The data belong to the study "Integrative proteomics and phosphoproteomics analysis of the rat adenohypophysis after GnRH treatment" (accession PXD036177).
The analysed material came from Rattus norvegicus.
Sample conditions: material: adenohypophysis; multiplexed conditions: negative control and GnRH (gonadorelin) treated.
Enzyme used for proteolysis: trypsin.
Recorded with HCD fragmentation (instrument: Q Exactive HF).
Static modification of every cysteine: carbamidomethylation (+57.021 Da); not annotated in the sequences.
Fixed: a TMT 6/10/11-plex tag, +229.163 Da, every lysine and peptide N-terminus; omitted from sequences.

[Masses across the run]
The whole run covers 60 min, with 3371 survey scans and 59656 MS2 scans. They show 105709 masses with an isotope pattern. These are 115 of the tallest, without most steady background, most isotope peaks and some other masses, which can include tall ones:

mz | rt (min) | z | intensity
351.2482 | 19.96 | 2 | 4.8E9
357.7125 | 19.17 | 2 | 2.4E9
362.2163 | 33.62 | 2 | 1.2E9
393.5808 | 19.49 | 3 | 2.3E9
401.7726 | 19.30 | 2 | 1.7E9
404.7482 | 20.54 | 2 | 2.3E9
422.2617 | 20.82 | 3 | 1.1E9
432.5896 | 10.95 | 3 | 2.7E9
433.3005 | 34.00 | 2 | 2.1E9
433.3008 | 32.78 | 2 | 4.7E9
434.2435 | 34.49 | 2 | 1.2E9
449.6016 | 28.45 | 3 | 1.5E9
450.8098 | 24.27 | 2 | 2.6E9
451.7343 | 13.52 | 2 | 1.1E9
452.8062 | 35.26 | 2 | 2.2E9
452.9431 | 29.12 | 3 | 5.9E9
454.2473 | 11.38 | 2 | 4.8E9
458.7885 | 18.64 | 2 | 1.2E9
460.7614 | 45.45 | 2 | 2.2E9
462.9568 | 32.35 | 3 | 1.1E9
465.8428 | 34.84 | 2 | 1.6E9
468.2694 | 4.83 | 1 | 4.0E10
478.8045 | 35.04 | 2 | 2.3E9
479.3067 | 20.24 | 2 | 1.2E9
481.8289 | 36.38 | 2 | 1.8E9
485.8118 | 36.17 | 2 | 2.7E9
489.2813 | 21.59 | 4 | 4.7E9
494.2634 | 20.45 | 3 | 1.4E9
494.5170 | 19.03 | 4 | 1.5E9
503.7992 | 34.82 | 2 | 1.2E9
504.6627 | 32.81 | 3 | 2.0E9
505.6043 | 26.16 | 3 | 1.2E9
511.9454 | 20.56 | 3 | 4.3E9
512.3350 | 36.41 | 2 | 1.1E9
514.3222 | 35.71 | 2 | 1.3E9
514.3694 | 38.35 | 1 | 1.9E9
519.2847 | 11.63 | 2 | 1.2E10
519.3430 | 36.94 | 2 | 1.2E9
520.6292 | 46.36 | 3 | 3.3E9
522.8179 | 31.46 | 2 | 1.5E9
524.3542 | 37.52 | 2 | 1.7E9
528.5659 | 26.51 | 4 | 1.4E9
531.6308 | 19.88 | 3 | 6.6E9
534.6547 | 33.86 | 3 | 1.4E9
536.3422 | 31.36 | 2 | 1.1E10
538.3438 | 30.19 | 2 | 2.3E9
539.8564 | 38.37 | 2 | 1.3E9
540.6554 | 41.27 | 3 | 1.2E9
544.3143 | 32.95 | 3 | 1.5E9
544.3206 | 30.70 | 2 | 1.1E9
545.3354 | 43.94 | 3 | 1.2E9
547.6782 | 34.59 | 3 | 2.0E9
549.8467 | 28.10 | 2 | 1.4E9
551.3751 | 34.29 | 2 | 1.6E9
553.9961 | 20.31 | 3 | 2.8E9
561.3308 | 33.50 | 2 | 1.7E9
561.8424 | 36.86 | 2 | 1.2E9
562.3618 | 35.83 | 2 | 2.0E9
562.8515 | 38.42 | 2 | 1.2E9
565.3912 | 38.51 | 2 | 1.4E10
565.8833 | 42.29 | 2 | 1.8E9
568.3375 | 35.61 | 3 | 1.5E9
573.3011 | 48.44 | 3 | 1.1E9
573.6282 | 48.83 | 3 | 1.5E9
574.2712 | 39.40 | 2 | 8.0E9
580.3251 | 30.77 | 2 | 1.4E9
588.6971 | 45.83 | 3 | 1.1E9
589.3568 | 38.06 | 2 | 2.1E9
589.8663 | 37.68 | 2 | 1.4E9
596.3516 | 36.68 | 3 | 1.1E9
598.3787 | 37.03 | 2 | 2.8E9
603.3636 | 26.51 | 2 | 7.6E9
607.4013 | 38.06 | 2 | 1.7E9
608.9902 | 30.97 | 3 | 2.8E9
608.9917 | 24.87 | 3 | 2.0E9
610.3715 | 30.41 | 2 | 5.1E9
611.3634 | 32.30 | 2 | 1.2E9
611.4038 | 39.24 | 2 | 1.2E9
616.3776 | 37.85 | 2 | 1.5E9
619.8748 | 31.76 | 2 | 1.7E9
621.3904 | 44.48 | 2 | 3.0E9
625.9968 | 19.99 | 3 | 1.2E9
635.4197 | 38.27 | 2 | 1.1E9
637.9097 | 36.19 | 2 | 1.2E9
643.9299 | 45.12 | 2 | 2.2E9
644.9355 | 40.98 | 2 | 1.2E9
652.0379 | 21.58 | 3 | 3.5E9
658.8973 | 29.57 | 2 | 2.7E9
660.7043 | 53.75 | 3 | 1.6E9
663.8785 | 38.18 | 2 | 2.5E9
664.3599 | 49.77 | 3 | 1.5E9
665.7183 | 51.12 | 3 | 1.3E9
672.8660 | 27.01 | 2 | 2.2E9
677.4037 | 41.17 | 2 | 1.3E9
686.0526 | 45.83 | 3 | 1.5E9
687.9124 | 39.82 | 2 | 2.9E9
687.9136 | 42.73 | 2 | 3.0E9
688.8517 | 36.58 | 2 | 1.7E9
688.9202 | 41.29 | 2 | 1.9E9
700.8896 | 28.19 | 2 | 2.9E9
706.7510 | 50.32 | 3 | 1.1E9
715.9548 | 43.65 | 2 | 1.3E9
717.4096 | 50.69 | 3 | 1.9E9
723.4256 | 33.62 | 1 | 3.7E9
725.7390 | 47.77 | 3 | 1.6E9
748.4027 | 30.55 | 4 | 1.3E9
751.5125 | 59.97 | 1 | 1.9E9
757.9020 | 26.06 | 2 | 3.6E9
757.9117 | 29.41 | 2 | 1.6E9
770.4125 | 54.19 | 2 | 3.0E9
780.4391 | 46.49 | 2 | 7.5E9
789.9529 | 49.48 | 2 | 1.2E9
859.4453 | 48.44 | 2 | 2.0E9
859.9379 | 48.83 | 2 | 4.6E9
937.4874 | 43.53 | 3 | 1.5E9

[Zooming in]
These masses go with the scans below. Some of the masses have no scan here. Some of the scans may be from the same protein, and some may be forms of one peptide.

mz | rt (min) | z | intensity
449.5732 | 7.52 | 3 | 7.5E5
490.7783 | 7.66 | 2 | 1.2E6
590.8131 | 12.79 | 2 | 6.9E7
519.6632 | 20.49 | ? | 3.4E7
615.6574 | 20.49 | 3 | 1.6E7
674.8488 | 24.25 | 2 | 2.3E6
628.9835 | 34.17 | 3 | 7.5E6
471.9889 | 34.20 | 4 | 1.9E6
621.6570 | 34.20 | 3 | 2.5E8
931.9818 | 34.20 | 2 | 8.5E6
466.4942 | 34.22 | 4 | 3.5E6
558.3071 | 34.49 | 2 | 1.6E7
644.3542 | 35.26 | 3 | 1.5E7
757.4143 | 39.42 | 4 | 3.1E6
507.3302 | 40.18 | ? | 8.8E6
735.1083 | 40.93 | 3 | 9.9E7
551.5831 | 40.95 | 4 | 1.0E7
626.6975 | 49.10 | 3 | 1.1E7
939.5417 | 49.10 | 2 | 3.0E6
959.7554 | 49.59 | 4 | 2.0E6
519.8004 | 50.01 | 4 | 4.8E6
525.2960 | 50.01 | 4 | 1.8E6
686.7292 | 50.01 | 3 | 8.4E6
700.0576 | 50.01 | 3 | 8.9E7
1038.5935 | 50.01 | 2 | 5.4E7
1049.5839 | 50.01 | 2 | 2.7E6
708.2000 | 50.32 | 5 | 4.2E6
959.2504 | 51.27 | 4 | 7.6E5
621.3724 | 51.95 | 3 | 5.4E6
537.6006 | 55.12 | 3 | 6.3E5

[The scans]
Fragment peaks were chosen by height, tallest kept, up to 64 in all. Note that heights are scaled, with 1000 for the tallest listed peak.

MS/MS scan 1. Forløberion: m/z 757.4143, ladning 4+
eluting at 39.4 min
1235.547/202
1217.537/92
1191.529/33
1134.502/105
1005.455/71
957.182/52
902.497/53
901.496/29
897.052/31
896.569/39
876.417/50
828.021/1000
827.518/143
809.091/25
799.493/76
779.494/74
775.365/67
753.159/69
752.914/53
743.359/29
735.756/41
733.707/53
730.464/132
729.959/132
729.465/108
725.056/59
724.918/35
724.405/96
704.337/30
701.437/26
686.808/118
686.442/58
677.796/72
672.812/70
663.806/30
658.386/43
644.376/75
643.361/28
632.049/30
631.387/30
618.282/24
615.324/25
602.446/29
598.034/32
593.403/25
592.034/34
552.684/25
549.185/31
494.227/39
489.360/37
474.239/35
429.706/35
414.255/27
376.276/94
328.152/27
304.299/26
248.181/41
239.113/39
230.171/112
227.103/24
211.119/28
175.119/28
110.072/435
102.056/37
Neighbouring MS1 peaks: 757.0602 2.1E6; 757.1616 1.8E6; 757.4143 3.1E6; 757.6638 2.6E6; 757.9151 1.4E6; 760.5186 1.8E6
Identified fragments: y1 +K at 376.28; y2 +I at 489.36; y3 +I at 602.45; y6 2+ +KPE at 593.40; y7 2+ +W at 686.44; y8 2+ +S at 729.96; y9 2+ +V at 779.49; y10 2+ +P at 828.02; y11 3+ +H at 598.03; b2 +ED at 474.24; b4 +ET at 704.34; b5 +A at 775.37; b6 +T at 876.42; b7 +E at 1005.46; b8 +E at 1134.50; b9 +T at 1235.55; b10 2+ +H at 686.81; b15 3+ at 733.71; b9-H2O at 1217.54; b10-H2O 2+ at 677.80; parent-H2O 4+ at 752.91; parent-NH3 4+ at 753.16; int TH-CO at 211.12; int PE at 227.10; int TH at 239.11; immonium E at 102.06; immonium H at 110.07; cleaved tag at 230.17; y8 2+ 13C at 730.46
Putative peptide: EDETATEETHPVSWKPEIIK (99%)

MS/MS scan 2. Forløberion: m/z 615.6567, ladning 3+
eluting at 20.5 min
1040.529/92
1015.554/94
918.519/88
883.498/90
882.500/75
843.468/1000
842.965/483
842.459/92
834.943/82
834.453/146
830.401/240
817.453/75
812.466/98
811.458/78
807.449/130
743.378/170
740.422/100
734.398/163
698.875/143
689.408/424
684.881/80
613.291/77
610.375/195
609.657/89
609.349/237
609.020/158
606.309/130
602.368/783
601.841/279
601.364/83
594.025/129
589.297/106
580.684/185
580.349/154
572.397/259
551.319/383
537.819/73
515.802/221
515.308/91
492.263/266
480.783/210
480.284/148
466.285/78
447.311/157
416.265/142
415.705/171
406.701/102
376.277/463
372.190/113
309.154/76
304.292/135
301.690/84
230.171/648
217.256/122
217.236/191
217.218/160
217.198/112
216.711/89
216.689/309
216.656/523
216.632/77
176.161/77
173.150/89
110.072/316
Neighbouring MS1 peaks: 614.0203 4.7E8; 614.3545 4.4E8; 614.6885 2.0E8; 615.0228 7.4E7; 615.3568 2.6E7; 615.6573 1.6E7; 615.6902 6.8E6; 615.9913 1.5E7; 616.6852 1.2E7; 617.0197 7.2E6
Identified fragments: y1 +K at 376.28; y3 +PE at 602.37; y3 2+ at 301.69; y4 +S at 689.41; y5 +Q at 817.45; y6 +T at 918.52; y7 +P at 1015.55; b2 +FN(+0.98) at 492.26; b4 +GG at 606.31; b5 +H at 743.38; b5 2+ at 372.19; b6 +S at 830.40; b6 2+ at 415.71; b6-H2O 2+ at 406.70; b10-H2O 2+ at 613.29; parent-H2O 3+ at 609.66; immonium H at 110.07; cleaved tag at 230.17
Putative peptide: FN(+0.98)GGHSPTQSPEK (98%)

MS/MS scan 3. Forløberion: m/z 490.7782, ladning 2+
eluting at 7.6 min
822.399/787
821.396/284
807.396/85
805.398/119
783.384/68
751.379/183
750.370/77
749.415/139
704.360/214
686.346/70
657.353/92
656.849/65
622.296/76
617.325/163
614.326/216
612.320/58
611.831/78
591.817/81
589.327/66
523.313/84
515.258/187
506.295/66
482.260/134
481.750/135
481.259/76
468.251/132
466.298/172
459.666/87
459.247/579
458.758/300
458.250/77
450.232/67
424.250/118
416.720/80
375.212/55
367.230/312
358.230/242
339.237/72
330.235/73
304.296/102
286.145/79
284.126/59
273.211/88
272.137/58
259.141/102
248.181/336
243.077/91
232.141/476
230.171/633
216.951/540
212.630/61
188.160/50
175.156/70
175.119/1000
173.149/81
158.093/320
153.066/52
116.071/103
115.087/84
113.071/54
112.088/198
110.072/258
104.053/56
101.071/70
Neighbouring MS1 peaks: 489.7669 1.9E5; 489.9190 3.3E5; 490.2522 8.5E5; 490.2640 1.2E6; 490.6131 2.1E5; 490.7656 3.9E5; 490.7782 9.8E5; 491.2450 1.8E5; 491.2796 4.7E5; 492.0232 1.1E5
Identified fragments: y1 +R at 175.12; y2 +G at 232.14; y5 +GPE at 515.26; y6 +V at 614.33; b1 +H at 367.23; b2 +V at 466.30; b5 +GPE at 749.42; b5 2+ at 375.21; y1-NH3 at 158.09; a1 at 339.24; parent-NH3 2+ at 482.26; int GPE at 284.13; immonium H at 110.07; immonium R-NH3 at 112.09; cleaved tag at 230.17
Putative peptide: HVGPEGR (90%)

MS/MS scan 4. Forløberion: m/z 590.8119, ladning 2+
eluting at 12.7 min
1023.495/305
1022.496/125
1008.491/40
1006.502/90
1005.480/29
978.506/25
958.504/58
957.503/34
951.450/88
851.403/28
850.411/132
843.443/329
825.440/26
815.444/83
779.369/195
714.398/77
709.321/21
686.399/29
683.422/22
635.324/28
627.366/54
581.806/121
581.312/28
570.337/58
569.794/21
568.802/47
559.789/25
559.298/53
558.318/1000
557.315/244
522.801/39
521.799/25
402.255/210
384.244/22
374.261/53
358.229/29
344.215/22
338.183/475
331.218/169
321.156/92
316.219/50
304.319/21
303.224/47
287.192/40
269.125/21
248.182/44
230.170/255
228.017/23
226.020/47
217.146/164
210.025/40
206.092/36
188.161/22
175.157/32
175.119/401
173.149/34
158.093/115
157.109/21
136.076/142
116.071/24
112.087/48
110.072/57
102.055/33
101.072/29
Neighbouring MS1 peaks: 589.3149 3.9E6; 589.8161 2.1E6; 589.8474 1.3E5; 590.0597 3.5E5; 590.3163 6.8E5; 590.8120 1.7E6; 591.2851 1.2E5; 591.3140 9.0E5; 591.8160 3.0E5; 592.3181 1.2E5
Identified fragments: y1 +R at 175.12; y2 +Y at 338.18; y7 at 779.37; y8 +A at 850.41; b1 +T at 331.22; b2 +A at 402.26; b5 +PAG at 627.37; b6 +S at 714.40; b7 +E at 843.44; b8 +Y at 1006.50; y1-H2O at 157.11; y1-NH3 at 158.09; y2-NH3 at 321.16; b2-H2O at 384.24; a1 at 303.22; a2 at 374.26; a7 at 815.44; a8 at 978.51; parent-H2O 2+ at 581.81; immonium E at 102.06; immonium R-NH3 at 112.09; immonium Y at 136.08; cleaved tag at 230.17
Putative peptide: TAPAGSEYR (99%)

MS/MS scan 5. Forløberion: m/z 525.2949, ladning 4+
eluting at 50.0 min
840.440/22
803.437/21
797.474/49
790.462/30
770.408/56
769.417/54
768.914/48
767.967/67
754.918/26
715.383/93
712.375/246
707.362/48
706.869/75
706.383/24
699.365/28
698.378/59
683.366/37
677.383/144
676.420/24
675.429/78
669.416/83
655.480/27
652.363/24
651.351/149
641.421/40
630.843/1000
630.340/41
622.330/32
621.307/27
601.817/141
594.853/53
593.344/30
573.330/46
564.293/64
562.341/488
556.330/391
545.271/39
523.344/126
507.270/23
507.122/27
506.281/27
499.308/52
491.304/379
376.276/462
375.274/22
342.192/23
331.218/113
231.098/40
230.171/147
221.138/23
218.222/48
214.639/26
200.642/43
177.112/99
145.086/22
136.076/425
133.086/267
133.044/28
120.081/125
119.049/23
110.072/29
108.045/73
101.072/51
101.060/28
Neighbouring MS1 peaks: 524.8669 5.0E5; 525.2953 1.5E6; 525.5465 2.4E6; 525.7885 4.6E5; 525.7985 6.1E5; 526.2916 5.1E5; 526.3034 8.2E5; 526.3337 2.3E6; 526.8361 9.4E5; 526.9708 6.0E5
Identified fragments: y1 +K at 376.28; y2 +D at 491.30; y3 +A at 562.34; y4 +L at 675.43; y7 2+ +ND(+21.98)Y at 545.27; y8 2+ +L at 601.82; y9 2+ +V at 651.35; y10 2+ +Q at 715.38; b1 +T at 331.22; b3 +PA at 499.31; b4 +G at 556.33; b5 +L at 669.42; b6 +Q at 797.47; y10-NH3 2+ at 706.87; a5 at 641.42; immonium Q at 101.07; immonium Y at 136.08; cleaved tag at 230.17
Putative peptide: TPAGLQVLNDYLADK + a sodium ion in place of a proton (+21.982 Da) (site open) (90%)

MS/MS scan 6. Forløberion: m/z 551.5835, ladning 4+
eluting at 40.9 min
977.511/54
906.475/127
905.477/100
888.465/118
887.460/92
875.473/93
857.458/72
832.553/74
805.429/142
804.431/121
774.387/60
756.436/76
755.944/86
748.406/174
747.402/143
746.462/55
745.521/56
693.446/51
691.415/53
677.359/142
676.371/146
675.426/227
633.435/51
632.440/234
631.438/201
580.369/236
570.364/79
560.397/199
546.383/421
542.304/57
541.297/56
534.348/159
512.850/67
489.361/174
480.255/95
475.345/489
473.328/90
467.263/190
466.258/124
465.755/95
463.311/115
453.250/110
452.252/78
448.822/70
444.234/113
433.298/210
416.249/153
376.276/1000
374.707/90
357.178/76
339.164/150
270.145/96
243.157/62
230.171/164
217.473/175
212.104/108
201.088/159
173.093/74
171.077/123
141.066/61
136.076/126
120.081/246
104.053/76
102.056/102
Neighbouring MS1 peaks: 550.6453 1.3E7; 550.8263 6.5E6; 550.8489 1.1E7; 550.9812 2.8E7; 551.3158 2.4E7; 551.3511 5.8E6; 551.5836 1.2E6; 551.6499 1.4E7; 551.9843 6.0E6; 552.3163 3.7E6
Identified fragments: y1 +K at 376.28; y2 +G at 433.30; y3 +F at 580.37; y4 +L at 693.45; b4 2+ at 448.82; b5 2+ +Q at 512.85; b6 2+ +D at 570.36; b8 2+ +QN at 691.42; b9 2+ +E at 755.94; int LQD at 357.18; immonium E at 102.06; immonium F at 120.08; cleaved tag at 230.17
Putative peptide: VKPLQDQNELFGK (99%)
Apparently also in the isolation window: WPYAGTAEAVK/3 at m/z 550.98, with y2 at 475.35; y3 at 546.38; y4 at 675.43; b3 at 676.37; y5 at 746.46; b4 at 747.40; b5 at 804.43; b6 at 905.48

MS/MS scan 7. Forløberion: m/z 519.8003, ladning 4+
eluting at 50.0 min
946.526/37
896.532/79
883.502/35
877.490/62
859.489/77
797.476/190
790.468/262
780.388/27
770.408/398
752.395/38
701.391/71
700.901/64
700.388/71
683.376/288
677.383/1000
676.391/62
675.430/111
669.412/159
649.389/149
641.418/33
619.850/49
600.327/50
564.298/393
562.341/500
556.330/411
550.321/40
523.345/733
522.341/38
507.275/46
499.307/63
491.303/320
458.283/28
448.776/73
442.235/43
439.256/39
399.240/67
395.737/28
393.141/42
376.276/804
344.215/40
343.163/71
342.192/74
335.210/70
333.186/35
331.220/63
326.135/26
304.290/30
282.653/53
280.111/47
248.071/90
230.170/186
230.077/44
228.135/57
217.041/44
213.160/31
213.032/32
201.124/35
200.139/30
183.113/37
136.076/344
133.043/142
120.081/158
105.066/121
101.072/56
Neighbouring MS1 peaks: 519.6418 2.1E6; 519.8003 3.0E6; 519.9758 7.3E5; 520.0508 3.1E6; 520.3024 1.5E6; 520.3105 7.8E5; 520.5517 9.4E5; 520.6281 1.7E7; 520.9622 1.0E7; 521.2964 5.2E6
Against scan 5, this peptide measures about 21.98 Da lighter. Shared peaks include scan 5's b3, b4, b5, b6, y1, y2, y3 and y4.
Identified fragments: y1 +K at 376.28; y2 +D at 491.30; y3 +A at 562.34; y4 +L at 675.43; b1 +T at 331.22; b3 +PA at 499.31; b4 +G at 556.33; b5 +L at 669.41; b6 +Q at 797.48; b7 +V at 896.53; a5 at 641.42; int LND at 343.16; int NDY at 393.14; immonium Q at 101.07; immonium Y at 136.08; cleaved tag at 230.17
Putative peptide: TPAGLQVLNDYLADK (99%)

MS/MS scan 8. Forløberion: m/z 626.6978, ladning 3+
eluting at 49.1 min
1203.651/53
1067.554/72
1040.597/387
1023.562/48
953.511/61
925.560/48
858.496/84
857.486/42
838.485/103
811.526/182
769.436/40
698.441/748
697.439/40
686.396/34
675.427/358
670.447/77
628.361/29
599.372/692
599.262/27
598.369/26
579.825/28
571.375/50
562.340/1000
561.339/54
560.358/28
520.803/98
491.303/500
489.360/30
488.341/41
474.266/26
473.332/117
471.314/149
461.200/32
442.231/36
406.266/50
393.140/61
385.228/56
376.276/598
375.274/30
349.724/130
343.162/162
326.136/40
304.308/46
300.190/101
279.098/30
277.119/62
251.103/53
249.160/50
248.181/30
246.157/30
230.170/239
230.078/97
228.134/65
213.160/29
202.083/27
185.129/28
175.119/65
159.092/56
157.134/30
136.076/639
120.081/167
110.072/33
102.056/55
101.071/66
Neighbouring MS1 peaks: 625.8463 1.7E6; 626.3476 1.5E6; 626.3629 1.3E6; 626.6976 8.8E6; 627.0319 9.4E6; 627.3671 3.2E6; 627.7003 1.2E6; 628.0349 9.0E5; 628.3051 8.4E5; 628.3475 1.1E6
Against scan 7, the neutral mass is about 198.10 Da lighter. Shared peaks include that scan's y1, y2, y3 and y4. Shifted by that mass: that scan's b5 to 471.31 (b3 here), b6 to 599.37 (b4 here), b7 to 698.44 (b5 here).
Identified fragments: y1 +K at 376.28; y2 +D at 491.30; y2 2+ at 246.16; y3 +A at 562.34; y4 +L at 675.43; y5 +Y at 838.49; y6 +D at 953.51; y7 +N at 1067.55; b3 +AGL at 471.31; b4 +Q at 599.37; b5 +V at 698.44; b6 +L at 811.53; b7 +N at 925.56; b8 +D at 1040.60; b9 +Y at 1203.65; b8-NH3 at 1023.56; a4 at 571.38; a5 at 670.45; int LA-CO at 157.13; int LA at 185.13; int ND-CO at 202.08; int VL at 213.16; int QV at 228.13; int ND at 230.08; int DY-CO at 251.10; int DY at 279.10; int LND at 343.16; int NDY at 393.14; int VLND at 442.23; immonium Q at 101.07; immonium Y at 136.08; cleaved tag at 230.17
Putative peptide: AGLQVLNDYLADK (99%)

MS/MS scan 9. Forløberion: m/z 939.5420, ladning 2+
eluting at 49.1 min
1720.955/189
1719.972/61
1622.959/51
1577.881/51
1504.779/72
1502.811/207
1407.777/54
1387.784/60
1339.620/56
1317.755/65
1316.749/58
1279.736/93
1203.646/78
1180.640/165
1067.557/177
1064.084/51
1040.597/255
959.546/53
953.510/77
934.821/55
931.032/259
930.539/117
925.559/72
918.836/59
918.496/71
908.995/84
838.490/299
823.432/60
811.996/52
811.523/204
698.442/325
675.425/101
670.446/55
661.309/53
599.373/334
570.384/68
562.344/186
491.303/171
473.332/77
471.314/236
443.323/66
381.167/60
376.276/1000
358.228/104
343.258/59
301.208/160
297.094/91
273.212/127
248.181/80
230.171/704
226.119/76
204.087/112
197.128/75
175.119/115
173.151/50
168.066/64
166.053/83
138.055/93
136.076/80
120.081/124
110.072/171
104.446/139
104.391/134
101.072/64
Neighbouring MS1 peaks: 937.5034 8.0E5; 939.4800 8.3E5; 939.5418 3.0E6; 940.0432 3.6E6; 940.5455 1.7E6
Same neutral mass as scan 8, at another charge and at about the same time. Shared peaks include that scan's b9, y1, y2, y3, y4, y5, y6 and y7.
Identified fragments: y1 +K at 376.28; y2 +D at 491.30; y3 +A at 562.34; y4 +L at 675.43; y5 +Y at 838.49; y6 +D at 953.51; y7 +N at 1067.56; y8 +L at 1180.64; y10 +QV at 1407.78; y12 +GL at 1577.88; b1 +A at 301.21; b2 +G at 358.23; b3 +L at 471.31; b4 +Q at 599.37; b5 +V at 698.44; b6 +L at 811.52; b7 +N at 925.56; b8 +D at 1040.60; b9 +Y at 1203.65; b10 +L at 1316.75; b11 +A at 1387.78; b12 +D at 1502.81; a1 at 273.21; a3 at 443.32; a5 at 670.45; parent-H2O 2+ at 930.54; parent-NH3 2+ at 931.03; immonium Q at 101.07; immonium Y at 136.08; cleaved tag at 230.17; b10 13C at 1317.76
Putative peptide: AGLQVLNDYLADK (99%)

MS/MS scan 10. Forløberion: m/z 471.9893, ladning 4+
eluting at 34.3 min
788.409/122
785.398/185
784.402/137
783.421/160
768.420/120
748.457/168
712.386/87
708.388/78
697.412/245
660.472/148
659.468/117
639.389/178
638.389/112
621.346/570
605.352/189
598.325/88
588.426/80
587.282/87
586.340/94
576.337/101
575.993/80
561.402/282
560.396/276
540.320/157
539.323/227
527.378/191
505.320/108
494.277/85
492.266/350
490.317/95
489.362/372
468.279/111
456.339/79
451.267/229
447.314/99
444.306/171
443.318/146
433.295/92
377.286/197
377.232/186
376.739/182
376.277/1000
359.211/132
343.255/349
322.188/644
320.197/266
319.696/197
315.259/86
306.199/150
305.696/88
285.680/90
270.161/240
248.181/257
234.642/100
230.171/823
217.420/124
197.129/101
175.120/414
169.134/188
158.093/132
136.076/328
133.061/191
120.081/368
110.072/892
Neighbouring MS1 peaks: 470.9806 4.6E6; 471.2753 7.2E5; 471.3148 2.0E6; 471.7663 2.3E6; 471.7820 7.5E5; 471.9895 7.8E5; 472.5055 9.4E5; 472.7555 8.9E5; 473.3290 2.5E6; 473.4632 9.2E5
Identified fragments: y1 +K at 376.28; y4 +GTY at 697.41; y8 2+ at 587.28; b2 +YT at 494.28; b4 +FA at 712.39; b5 +A at 783.42; immonium H at 110.07; immonium F at 120.08; immonium Y at 136.08; cleaved tag at 230.17
Putative peptide: YTFAAHMDGTYK and a sodium ion in place of a proton (+21.982 Da), position not fixed by the fragments (30%)

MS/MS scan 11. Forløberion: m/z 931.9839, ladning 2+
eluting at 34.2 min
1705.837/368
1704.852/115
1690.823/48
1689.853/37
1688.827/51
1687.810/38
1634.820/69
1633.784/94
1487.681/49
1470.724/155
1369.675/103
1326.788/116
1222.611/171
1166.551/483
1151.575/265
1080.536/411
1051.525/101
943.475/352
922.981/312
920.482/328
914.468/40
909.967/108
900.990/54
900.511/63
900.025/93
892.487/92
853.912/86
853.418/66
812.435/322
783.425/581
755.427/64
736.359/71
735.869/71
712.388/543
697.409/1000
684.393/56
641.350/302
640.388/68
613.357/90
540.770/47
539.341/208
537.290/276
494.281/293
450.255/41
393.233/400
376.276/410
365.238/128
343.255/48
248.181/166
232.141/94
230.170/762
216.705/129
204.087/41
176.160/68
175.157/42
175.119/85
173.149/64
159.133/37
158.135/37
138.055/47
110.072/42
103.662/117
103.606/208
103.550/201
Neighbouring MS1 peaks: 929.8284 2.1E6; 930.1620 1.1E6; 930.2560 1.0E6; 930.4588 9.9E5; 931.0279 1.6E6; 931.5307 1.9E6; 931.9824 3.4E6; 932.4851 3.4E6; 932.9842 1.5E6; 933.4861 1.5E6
Identified fragments: y1 +K at 376.28; y2 +Y at 539.34; y3 +T at 640.39; y4 +G at 697.41; y5 +D at 812.44; y6 +M at 943.48; y7 +H at 1080.54; y7 2+ at 540.77; y8 +A at 1151.58; y9 +A at 1222.61; y10 +F at 1369.68; y11 +T at 1470.72; y11 2+ at 735.87; b1 +Y at 393.23; b2 +T at 494.28; b3 +F at 641.35; b4 +A at 712.39; b5 +A at 783.43; b6 +H at 920.48; b7 +M at 1051.53; b8 +D at 1166.55; b11 +GTY at 1487.68; a1 at 365.24; a3 at 613.36; a4 at 684.39; a5 at 755.43; a6 at 892.49; parent-H2O 2+ at 922.98; immonium H at 110.07; cleaved tag at 230.17
Putative peptide: YTFAAHMDGTYK (99%)

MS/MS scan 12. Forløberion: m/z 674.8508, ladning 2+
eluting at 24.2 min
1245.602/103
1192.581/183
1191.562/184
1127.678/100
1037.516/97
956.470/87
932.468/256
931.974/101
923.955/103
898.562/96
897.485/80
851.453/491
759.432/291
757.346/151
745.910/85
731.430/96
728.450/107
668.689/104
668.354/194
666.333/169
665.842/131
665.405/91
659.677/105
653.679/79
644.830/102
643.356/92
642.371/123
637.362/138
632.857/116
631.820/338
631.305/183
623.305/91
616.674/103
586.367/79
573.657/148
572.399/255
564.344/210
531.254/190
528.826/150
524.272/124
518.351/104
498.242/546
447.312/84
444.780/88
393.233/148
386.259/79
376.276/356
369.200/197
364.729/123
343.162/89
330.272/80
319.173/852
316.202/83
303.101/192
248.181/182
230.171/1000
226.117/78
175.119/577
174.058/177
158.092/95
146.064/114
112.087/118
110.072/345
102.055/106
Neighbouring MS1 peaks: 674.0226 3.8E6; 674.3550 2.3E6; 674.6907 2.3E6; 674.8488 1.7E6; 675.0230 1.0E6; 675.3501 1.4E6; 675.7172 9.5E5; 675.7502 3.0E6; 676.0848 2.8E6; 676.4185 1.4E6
Identified fragments: y1 +R at 175.12; y3 +GH at 369.20; y4 +E at 498.24; y8 at 956.47; b1 +Y at 393.23; b2 +M at 524.27; b3 +I at 637.36; b5 +VD at 851.45; b7 +EG at 1037.52; y1-NH3 at 158.09; parent-H2O 2+ at 665.84; parent-NH3 2+ at 666.33; immonium E at 102.06; immonium H at 110.07; immonium R-NH3 at 112.09; cleaved tag at 230.17
Putative peptide: YMIVDEGHR (99%)

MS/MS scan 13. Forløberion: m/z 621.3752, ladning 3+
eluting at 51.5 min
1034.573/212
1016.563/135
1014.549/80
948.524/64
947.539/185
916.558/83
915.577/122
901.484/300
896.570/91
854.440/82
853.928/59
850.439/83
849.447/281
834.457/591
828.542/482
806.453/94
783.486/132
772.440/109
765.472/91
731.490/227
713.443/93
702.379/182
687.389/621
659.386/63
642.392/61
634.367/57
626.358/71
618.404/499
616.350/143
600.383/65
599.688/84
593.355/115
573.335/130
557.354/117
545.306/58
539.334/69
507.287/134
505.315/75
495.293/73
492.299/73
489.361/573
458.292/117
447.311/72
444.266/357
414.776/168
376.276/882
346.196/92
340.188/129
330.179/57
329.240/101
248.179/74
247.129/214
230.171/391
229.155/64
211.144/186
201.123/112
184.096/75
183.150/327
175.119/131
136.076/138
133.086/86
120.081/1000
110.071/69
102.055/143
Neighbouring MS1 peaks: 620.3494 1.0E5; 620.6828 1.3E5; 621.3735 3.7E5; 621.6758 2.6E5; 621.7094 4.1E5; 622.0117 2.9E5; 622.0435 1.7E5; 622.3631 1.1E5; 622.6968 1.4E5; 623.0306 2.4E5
Identified fragments: y1 +K at 376.28; y2 +L at 489.36; y3 +E at 618.40; y4 +L at 731.49; y5 +P at 828.54; y5 2+ at 414.78; y6 +S at 915.58; y6 2+ at 458.29; b1 +V at 329.24; b2 +N(+0.98) at 444.27; b4 +TA at 616.35; b5 +A at 687.39; b6 +F at 834.46; b7 +L at 947.54; b8 +S at 1034.57; b8-H2O at 1016.56; int PL-CO at 183.15; int LS at 201.12; int PL at 211.14; int PLE at 340.19; immonium E at 102.06; immonium F at 120.08; cleaved tag at 230.17
Putative peptide: VN(+0.98)TAAFLSPLELK (99%)

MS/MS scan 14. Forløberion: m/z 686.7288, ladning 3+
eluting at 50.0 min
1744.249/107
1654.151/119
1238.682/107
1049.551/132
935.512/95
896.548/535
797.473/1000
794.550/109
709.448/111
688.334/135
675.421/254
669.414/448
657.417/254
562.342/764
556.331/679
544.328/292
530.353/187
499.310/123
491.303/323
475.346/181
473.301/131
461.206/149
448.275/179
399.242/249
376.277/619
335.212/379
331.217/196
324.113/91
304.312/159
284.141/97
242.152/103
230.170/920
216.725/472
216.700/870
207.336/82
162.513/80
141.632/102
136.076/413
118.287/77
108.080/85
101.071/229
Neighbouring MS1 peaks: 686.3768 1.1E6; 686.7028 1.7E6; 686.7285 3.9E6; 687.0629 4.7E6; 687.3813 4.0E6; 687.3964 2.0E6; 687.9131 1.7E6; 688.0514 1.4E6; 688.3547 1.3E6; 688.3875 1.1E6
Identified fragments: no ion series assigned
Putative peptide: unassigned

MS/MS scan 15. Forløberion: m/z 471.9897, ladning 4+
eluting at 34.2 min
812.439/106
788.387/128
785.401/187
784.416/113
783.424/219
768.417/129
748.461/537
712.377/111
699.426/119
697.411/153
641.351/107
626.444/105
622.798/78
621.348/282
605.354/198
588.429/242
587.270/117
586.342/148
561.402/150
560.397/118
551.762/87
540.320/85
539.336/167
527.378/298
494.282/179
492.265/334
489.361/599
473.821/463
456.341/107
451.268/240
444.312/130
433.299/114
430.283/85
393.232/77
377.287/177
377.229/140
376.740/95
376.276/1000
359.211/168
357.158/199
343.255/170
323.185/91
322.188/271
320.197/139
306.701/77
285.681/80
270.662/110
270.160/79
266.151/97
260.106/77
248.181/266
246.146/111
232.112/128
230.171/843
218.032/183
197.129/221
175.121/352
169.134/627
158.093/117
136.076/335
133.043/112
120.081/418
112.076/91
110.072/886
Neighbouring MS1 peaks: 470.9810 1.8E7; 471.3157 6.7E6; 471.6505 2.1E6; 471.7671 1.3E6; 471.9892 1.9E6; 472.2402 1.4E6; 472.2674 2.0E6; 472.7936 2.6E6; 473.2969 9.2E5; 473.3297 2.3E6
Compared with scan 11, the neutral mass is about 21.98 Da heavier. Recurring here: scan 11's b1, b2, b3, b4, b5, y1, y2 and y4. Shifted by that mass, divided by the ion's charge: scan 11's y7 2+ to 551.76.
Identified fragments: y1 +K at 376.28; y2 +Y at 539.34; y4 +GT at 697.41; y7 2+ +HMD(+21.98) at 551.76; y9 2+ +AA at 622.80; b1 +Y at 393.23; b2 +T at 494.28; b3 +F at 641.35; b4 +A at 712.38; b5 +A at 783.42; immonium H at 110.07; immonium F at 120.08; immonium Y at 136.08; cleaved tag at 230.17
Putative peptide: YTFAAHMDGTYK, carrying a sodium ion in place of a proton (+21.982 Da) at an undetermined site (90%)

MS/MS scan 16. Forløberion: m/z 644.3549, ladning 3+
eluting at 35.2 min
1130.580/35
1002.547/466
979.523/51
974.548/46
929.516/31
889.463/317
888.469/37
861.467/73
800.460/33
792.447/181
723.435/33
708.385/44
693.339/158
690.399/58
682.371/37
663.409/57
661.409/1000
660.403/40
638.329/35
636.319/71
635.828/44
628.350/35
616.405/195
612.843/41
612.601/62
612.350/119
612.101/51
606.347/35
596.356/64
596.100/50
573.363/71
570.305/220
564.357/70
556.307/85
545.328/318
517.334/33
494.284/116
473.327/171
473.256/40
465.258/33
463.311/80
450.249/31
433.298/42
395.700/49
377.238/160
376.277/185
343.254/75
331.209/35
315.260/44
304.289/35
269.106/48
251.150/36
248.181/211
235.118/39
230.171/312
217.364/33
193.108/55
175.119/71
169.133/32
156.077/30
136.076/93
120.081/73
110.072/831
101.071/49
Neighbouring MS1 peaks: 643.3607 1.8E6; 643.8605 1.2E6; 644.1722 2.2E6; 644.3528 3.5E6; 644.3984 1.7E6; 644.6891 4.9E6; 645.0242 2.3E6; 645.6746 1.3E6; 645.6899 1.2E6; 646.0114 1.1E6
Identified fragments: y1 +K at 376.28; y2 +S at 463.31; y3 +T at 564.36; y4 +P at 661.41; y4 2+ at 331.21; y5 +M at 792.45; y6 +H at 929.52; y6 2+ at 465.26; b2 +NE at 473.26; b3 +Y at 636.32; b4 +G at 693.34; b6 +PV at 889.46; b7 +L at 1002.55; b8 2+ +H at 570.31; b9 2+ +M at 635.83; a6 at 861.47; a7 at 974.55; int LH at 251.15; int HM at 269.11; immonium H at 110.07; immonium Y at 136.08; cleaved tag at 230.17
Putative peptide: NEYGPVLHMPTSK (99%)

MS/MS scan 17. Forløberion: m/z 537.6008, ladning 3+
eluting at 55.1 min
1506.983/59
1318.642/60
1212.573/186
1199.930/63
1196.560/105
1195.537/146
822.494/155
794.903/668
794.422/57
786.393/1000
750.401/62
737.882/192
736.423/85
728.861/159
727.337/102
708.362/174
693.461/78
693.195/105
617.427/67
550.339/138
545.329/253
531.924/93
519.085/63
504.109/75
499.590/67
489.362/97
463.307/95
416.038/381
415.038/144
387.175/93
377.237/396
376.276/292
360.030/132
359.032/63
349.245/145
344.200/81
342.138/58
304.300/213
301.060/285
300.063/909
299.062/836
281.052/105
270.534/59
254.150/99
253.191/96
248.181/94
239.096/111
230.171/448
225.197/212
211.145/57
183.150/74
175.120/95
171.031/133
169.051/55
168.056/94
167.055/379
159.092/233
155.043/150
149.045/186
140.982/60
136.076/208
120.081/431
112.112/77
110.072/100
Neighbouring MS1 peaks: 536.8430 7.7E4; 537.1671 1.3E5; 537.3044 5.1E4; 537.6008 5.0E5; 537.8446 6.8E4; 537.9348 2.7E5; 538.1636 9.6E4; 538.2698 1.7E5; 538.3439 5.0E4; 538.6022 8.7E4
Identified fragments: no ion series assigned
Putative peptide: no peptide assigned

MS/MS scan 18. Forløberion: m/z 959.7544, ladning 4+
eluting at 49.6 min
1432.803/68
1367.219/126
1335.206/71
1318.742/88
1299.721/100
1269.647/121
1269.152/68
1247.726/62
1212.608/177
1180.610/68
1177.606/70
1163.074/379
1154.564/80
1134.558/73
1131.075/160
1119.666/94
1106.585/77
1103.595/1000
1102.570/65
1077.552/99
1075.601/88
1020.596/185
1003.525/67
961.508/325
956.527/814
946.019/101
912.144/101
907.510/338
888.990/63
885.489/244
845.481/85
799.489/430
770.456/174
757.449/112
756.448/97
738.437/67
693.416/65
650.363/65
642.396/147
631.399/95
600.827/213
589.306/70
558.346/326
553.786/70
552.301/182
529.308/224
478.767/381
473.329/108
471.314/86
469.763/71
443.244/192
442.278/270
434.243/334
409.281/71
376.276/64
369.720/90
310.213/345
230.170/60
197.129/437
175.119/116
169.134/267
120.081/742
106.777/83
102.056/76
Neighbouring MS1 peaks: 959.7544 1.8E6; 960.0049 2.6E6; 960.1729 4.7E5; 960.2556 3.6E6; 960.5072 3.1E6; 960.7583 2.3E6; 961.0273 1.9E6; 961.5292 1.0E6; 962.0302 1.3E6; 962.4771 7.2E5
Identified fragments: y1 +R at 175.12; y4 +PGL at 442.28; y5 +S at 529.31; y6 +L at 642.40; y7 +Q at 770.46; y8 +H at 907.51; y9 +I at 1020.60; y10 +V at 1119.67; y11 +Q at 1247.73; y13 +NA at 1432.80; y16 2+ +GSL at 845.48; y17 2+ +S at 888.99; y18 2+ +N at 946.02; y19 2+ +D at 1003.53; y21 2+ +DM(+15.99) at 1134.56; y22 2+ +G at 1163.07; y23 2+ +V at 1212.61; y24 2+ +L at 1269.15; y26 2+ +PV at 1367.22; b2 +QL at 471.31; b3 +S at 558.35; b5 +PT at 756.45; b6 +E at 885.49; b7 +A at 956.53; b8 +F at 1103.60; b10 +PV at 1299.72; y22-CH4SO 2+ at 1131.08; y22-NH3 2+ at 1154.56; y23-CH4SO 2+ at 1180.61; y26-CH4SO 2+ at 1335.21; b5-H2O at 738.44; a8 at 1075.60; int PV-CO at 169.13; int PV at 197.13; int PVL at 310.21; int PVLV at 409.28; immonium E at 102.06; immonium F at 120.08; cleaved tag at 230.17; y24 2+ 13C at 1269.65
Putative peptide: QLSPTEAFPVLVGDM(+15.99)DNSGSLNAQVIHQLSPGLR (98%)

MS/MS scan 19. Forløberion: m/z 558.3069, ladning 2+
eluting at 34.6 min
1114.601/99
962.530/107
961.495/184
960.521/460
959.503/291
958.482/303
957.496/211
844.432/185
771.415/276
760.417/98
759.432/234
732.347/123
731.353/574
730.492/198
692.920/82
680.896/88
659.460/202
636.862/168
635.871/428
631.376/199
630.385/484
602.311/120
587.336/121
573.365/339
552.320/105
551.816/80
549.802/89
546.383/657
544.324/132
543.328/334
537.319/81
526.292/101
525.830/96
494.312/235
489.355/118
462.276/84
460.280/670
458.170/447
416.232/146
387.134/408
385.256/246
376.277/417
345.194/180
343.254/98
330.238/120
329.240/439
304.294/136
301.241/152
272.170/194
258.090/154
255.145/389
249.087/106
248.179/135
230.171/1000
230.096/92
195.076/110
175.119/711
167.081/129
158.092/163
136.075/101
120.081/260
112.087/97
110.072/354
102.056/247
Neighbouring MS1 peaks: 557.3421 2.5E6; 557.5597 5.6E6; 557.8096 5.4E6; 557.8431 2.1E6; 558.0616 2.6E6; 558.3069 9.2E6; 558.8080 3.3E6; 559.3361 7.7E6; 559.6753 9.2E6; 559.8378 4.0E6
Identified fragments: y1 +R at 175.12; y2 +P at 272.17; y3 +I at 385.26; y6 +AWE at 771.42; b1 +D at 345.19; b2 +A at 416.23; b3 +W at 602.31; b4 +E at 731.35; b5 +I at 844.43; y1-NH3 at 158.09; y2-NH3 at 255.15; immonium E at 102.06; immonium R-NH3 at 112.09; cleaved tag at 230.17
Putative peptide: DAWEIPR (99%)

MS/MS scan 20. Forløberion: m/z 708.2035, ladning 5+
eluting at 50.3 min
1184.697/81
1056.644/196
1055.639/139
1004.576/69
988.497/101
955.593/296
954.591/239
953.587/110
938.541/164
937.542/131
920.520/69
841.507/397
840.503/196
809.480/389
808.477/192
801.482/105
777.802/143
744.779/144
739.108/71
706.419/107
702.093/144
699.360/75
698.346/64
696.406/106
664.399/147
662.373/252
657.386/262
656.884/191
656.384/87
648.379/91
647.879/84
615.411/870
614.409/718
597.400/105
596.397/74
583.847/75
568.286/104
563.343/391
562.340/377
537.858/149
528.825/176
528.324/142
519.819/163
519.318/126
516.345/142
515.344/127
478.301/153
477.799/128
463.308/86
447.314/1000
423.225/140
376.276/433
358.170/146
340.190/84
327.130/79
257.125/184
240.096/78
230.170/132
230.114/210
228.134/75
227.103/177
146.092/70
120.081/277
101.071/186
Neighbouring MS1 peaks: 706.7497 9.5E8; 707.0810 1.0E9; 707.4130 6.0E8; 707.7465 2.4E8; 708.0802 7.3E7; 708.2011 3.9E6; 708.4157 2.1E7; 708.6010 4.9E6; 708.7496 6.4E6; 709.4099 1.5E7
Identified fragments: y1 +K at 376.28; y5 2+ at 537.86; y11 3+ at 664.40; y12 3+ +I at 702.09; y13 3+ +Q at 744.78; y14 3+ +V at 777.80; y15 3+ +A at 801.48; b4 at 662.37; b7 +PDN at 988.50; immonium Q at 101.07; immonium F at 120.08; cleaved tag at 230.17
Putative peptide: EGVFPDNFAVQISELDKDFPKPK (90%)
Apparently also in the isolation window: ALTVPELTQQVFDAK/3 at m/z 706.75, with y2 at 447.31; y3 at 562.34; b4 at 614.41; y5 at 808.48; b6 at 840.50; b7 at 953.59

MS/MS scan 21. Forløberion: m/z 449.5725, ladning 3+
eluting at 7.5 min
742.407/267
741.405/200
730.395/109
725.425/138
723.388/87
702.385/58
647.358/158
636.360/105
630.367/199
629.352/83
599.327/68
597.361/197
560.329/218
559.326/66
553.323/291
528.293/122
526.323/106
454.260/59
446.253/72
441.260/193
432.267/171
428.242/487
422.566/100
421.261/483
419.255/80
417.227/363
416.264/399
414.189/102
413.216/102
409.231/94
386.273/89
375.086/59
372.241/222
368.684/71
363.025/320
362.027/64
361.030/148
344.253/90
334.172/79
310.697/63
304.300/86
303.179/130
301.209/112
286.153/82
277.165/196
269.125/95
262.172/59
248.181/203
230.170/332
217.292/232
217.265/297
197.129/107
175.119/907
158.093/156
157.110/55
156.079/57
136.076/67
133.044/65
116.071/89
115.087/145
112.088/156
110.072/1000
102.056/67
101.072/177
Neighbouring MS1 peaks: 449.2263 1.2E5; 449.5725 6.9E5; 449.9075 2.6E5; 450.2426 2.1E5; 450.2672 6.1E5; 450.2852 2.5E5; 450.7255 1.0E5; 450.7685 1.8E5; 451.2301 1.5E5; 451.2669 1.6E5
Identified fragments: y1 +R at 175.12; y2 +Q at 303.18; y3 +L at 416.26; y4 +H at 553.32; y4 2+ at 277.17; b2 +TT at 432.27; b3 +Q at 560.33; b4 +S at 647.36; y1-H2O at 157.11; y1-NH3 at 158.09; y2-NH3 at 286.15; y5-CH4SO at 636.36; y6-CH4SO at 723.39; b4-H2O at 629.35; b5-CH4SO at 730.40; parent-CH4SO 3+ at 428.24; immonium Q at 101.07; immonium H at 110.07; immonium R-NH3 at 112.09; cleaved tag at 230.17
Putative peptide: TTQSM(+15.99)HLQR (99%)

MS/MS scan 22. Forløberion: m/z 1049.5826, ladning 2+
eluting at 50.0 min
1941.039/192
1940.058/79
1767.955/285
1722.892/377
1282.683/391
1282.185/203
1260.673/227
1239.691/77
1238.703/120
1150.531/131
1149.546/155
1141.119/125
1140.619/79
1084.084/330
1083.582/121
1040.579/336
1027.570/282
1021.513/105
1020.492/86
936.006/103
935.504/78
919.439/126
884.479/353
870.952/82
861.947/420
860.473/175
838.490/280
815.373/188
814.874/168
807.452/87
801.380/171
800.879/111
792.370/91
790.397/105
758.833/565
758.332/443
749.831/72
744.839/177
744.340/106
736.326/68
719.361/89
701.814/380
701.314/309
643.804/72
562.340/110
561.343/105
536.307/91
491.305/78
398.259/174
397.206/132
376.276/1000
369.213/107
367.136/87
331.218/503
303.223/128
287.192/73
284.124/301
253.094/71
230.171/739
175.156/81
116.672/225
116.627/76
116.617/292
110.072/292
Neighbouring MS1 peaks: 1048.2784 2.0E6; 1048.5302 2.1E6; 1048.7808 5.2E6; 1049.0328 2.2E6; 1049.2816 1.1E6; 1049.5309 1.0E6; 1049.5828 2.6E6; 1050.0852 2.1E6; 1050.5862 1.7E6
Identified fragments: y1 +K at 376.28; y2 +D at 491.31; y3 +A at 562.34; y5 +YL at 838.49; y14 at 1767.96; y14 2+ at 884.48; b1 +T at 331.22; b10 at 1260.67; b14 at 1722.89; a1 at 303.22; parent-H2O 2+ at 1040.58; cleaved tag at 230.17
Putative peptide: TPAGLQVLNDYLADK with a sodium ion in place of a proton (+21.982 Da); the site is not settled (35%)

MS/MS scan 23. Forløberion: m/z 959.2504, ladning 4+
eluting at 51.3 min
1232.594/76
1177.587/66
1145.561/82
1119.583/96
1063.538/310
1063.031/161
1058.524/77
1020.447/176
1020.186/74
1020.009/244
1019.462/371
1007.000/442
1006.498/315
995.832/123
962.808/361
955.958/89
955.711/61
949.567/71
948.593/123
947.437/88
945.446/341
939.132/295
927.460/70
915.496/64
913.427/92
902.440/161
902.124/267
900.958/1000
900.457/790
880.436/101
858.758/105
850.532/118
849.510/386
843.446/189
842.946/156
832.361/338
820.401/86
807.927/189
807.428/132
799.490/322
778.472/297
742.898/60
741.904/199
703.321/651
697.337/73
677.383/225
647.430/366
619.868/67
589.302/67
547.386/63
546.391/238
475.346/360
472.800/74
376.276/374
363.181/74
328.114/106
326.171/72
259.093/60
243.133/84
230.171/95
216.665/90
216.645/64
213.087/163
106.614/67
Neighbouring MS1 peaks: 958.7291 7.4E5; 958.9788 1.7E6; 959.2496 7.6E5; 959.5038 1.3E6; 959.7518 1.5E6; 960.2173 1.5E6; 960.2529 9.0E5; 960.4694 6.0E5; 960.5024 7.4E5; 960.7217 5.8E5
Identified fragments: y1 +K at 376.28; y2 +V at 475.35; y3 +A at 546.39; y4 +T at 647.43; y5 +M at 778.47; y6 +A at 849.51; y7 +V at 948.59; b7 at 1020.45; b17 3+ at 820.40; b20 3+ +NEL at 939.13; b21 3+ +A at 962.81; b22 3+ +V at 995.83; cleaved tag at 230.17
Putative peptide: GQDMETEAHQNKLEEM(+15.99)INELAVAMTAVK (70%); or GQDM(+15.99)ETEAHQNKLEEMINELAVAMTAVK (20%)

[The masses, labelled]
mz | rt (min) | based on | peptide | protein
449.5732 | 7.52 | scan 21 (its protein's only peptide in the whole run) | TTQSM(+15.99)HLQR | Arhgap12 (rests on one peptide)
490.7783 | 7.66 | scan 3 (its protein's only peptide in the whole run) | HVGPEGR | Tbc1d17 (rests on one peptide)
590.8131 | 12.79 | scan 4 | TAPAGSEYR | Plrg1
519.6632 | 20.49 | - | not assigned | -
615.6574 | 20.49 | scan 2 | FN(+0.98)GGHSPTQSPEK | Cd2ap
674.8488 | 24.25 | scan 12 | YMIVDEGHR | Smarca4
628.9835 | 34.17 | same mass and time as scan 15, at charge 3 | YTFAAHMDGTYK + a sodium ion in place of a proton (+21.982 Da) (site open) | Tmed2
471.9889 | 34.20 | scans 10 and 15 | YTFAAHMDGTYK with a sodium ion in place of a proton (+21.982 Da); the site is not settled | Tmed2
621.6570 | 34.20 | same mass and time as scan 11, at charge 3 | YTFAAHMDGTYK | Tmed2
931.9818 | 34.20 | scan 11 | YTFAAHMDGTYK | Tmed2
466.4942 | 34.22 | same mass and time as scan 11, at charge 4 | YTFAAHMDGTYK | Tmed2
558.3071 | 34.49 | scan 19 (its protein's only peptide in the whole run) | DAWEIPR | Lyn (or a close relative) (rests on one peptide)
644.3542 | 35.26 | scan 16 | NEYGPVLHMPTSK | Plrg1
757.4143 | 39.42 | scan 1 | EDETATEETHPVSWKPEIIK | Plrg1
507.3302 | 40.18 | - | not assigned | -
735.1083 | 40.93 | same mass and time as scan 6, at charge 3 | VKPLQDQNELFGK | Sf3a3
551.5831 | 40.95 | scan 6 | VKPLQDQNELFGK | Sf3a3
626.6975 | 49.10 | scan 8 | AGLQVLNDYLADK | Eef1b2
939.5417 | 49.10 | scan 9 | AGLQVLNDYLADK | Eef1b2
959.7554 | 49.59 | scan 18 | QLSPTEAFPVLVGDM(+15.99)DNSGSLNAQVIHQLSPGLR | Tomm40
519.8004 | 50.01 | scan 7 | TPAGLQVLNDYLADK | Eef1b2
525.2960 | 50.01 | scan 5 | TPAGLQVLNDYLADK, carrying a sodium ion in place of a proton (+21.982 Da) at an undetermined site | Eef1b2
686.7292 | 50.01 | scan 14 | not assigned | -
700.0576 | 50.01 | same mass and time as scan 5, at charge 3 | TPAGLQVLNDYLADK and a sodium ion in place of a proton (+21.982 Da), position not fixed by the fragments | Eef1b2
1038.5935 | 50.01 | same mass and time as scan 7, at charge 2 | TPAGLQVLNDYLADK | Eef1b2
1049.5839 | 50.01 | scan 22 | TPAGLQVLNDYLADK, carrying a sodium ion in place of a proton (+21.982 Da) at an undetermined site (only a guess) | Eef1b2, if the peptide is right
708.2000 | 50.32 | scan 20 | EGVFPDNFAVQISELDKDFPKPK | Cd2ap
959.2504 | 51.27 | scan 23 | GQDMETEAHQNKLEEM(+15.99)INELAVAMTAVK (site uncertain) | Tmed2
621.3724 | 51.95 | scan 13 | VN(+0.98)TAAFLSPLELK | Cd2ap
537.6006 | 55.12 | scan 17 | not assigned | -

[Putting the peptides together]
- Scans 1, 4 and 16: 3 peptides of Pleiotropic regulator 1 (Plrg1, Q9WUC8). These scans cover residues 50-62, 141-149 and 491-510 of its 514 residues.
- Scans 2, 13 and 20: 3 peptides of CD2-associated protein (Cd2ap, F1LRS8). These scans cover residues 317-339, 505-517 and 556-568 of its 637 residues.
- Scans 5, 7, 8 and 9: 2 peptides of Elongation factor 1-beta (Eef1b2, A6IPG1). These scans cover residues 8-22 of its 225 residues. Scan 22 may belong here too.
- Scans 11, 15 and 23: 2 peptides of Transmembrane emp24 domain-containing protein 2 (Tmed2, Q63524). These scans cover residues 80-91 and 118-145 of its 201 residues. Scan 10 may belong here too.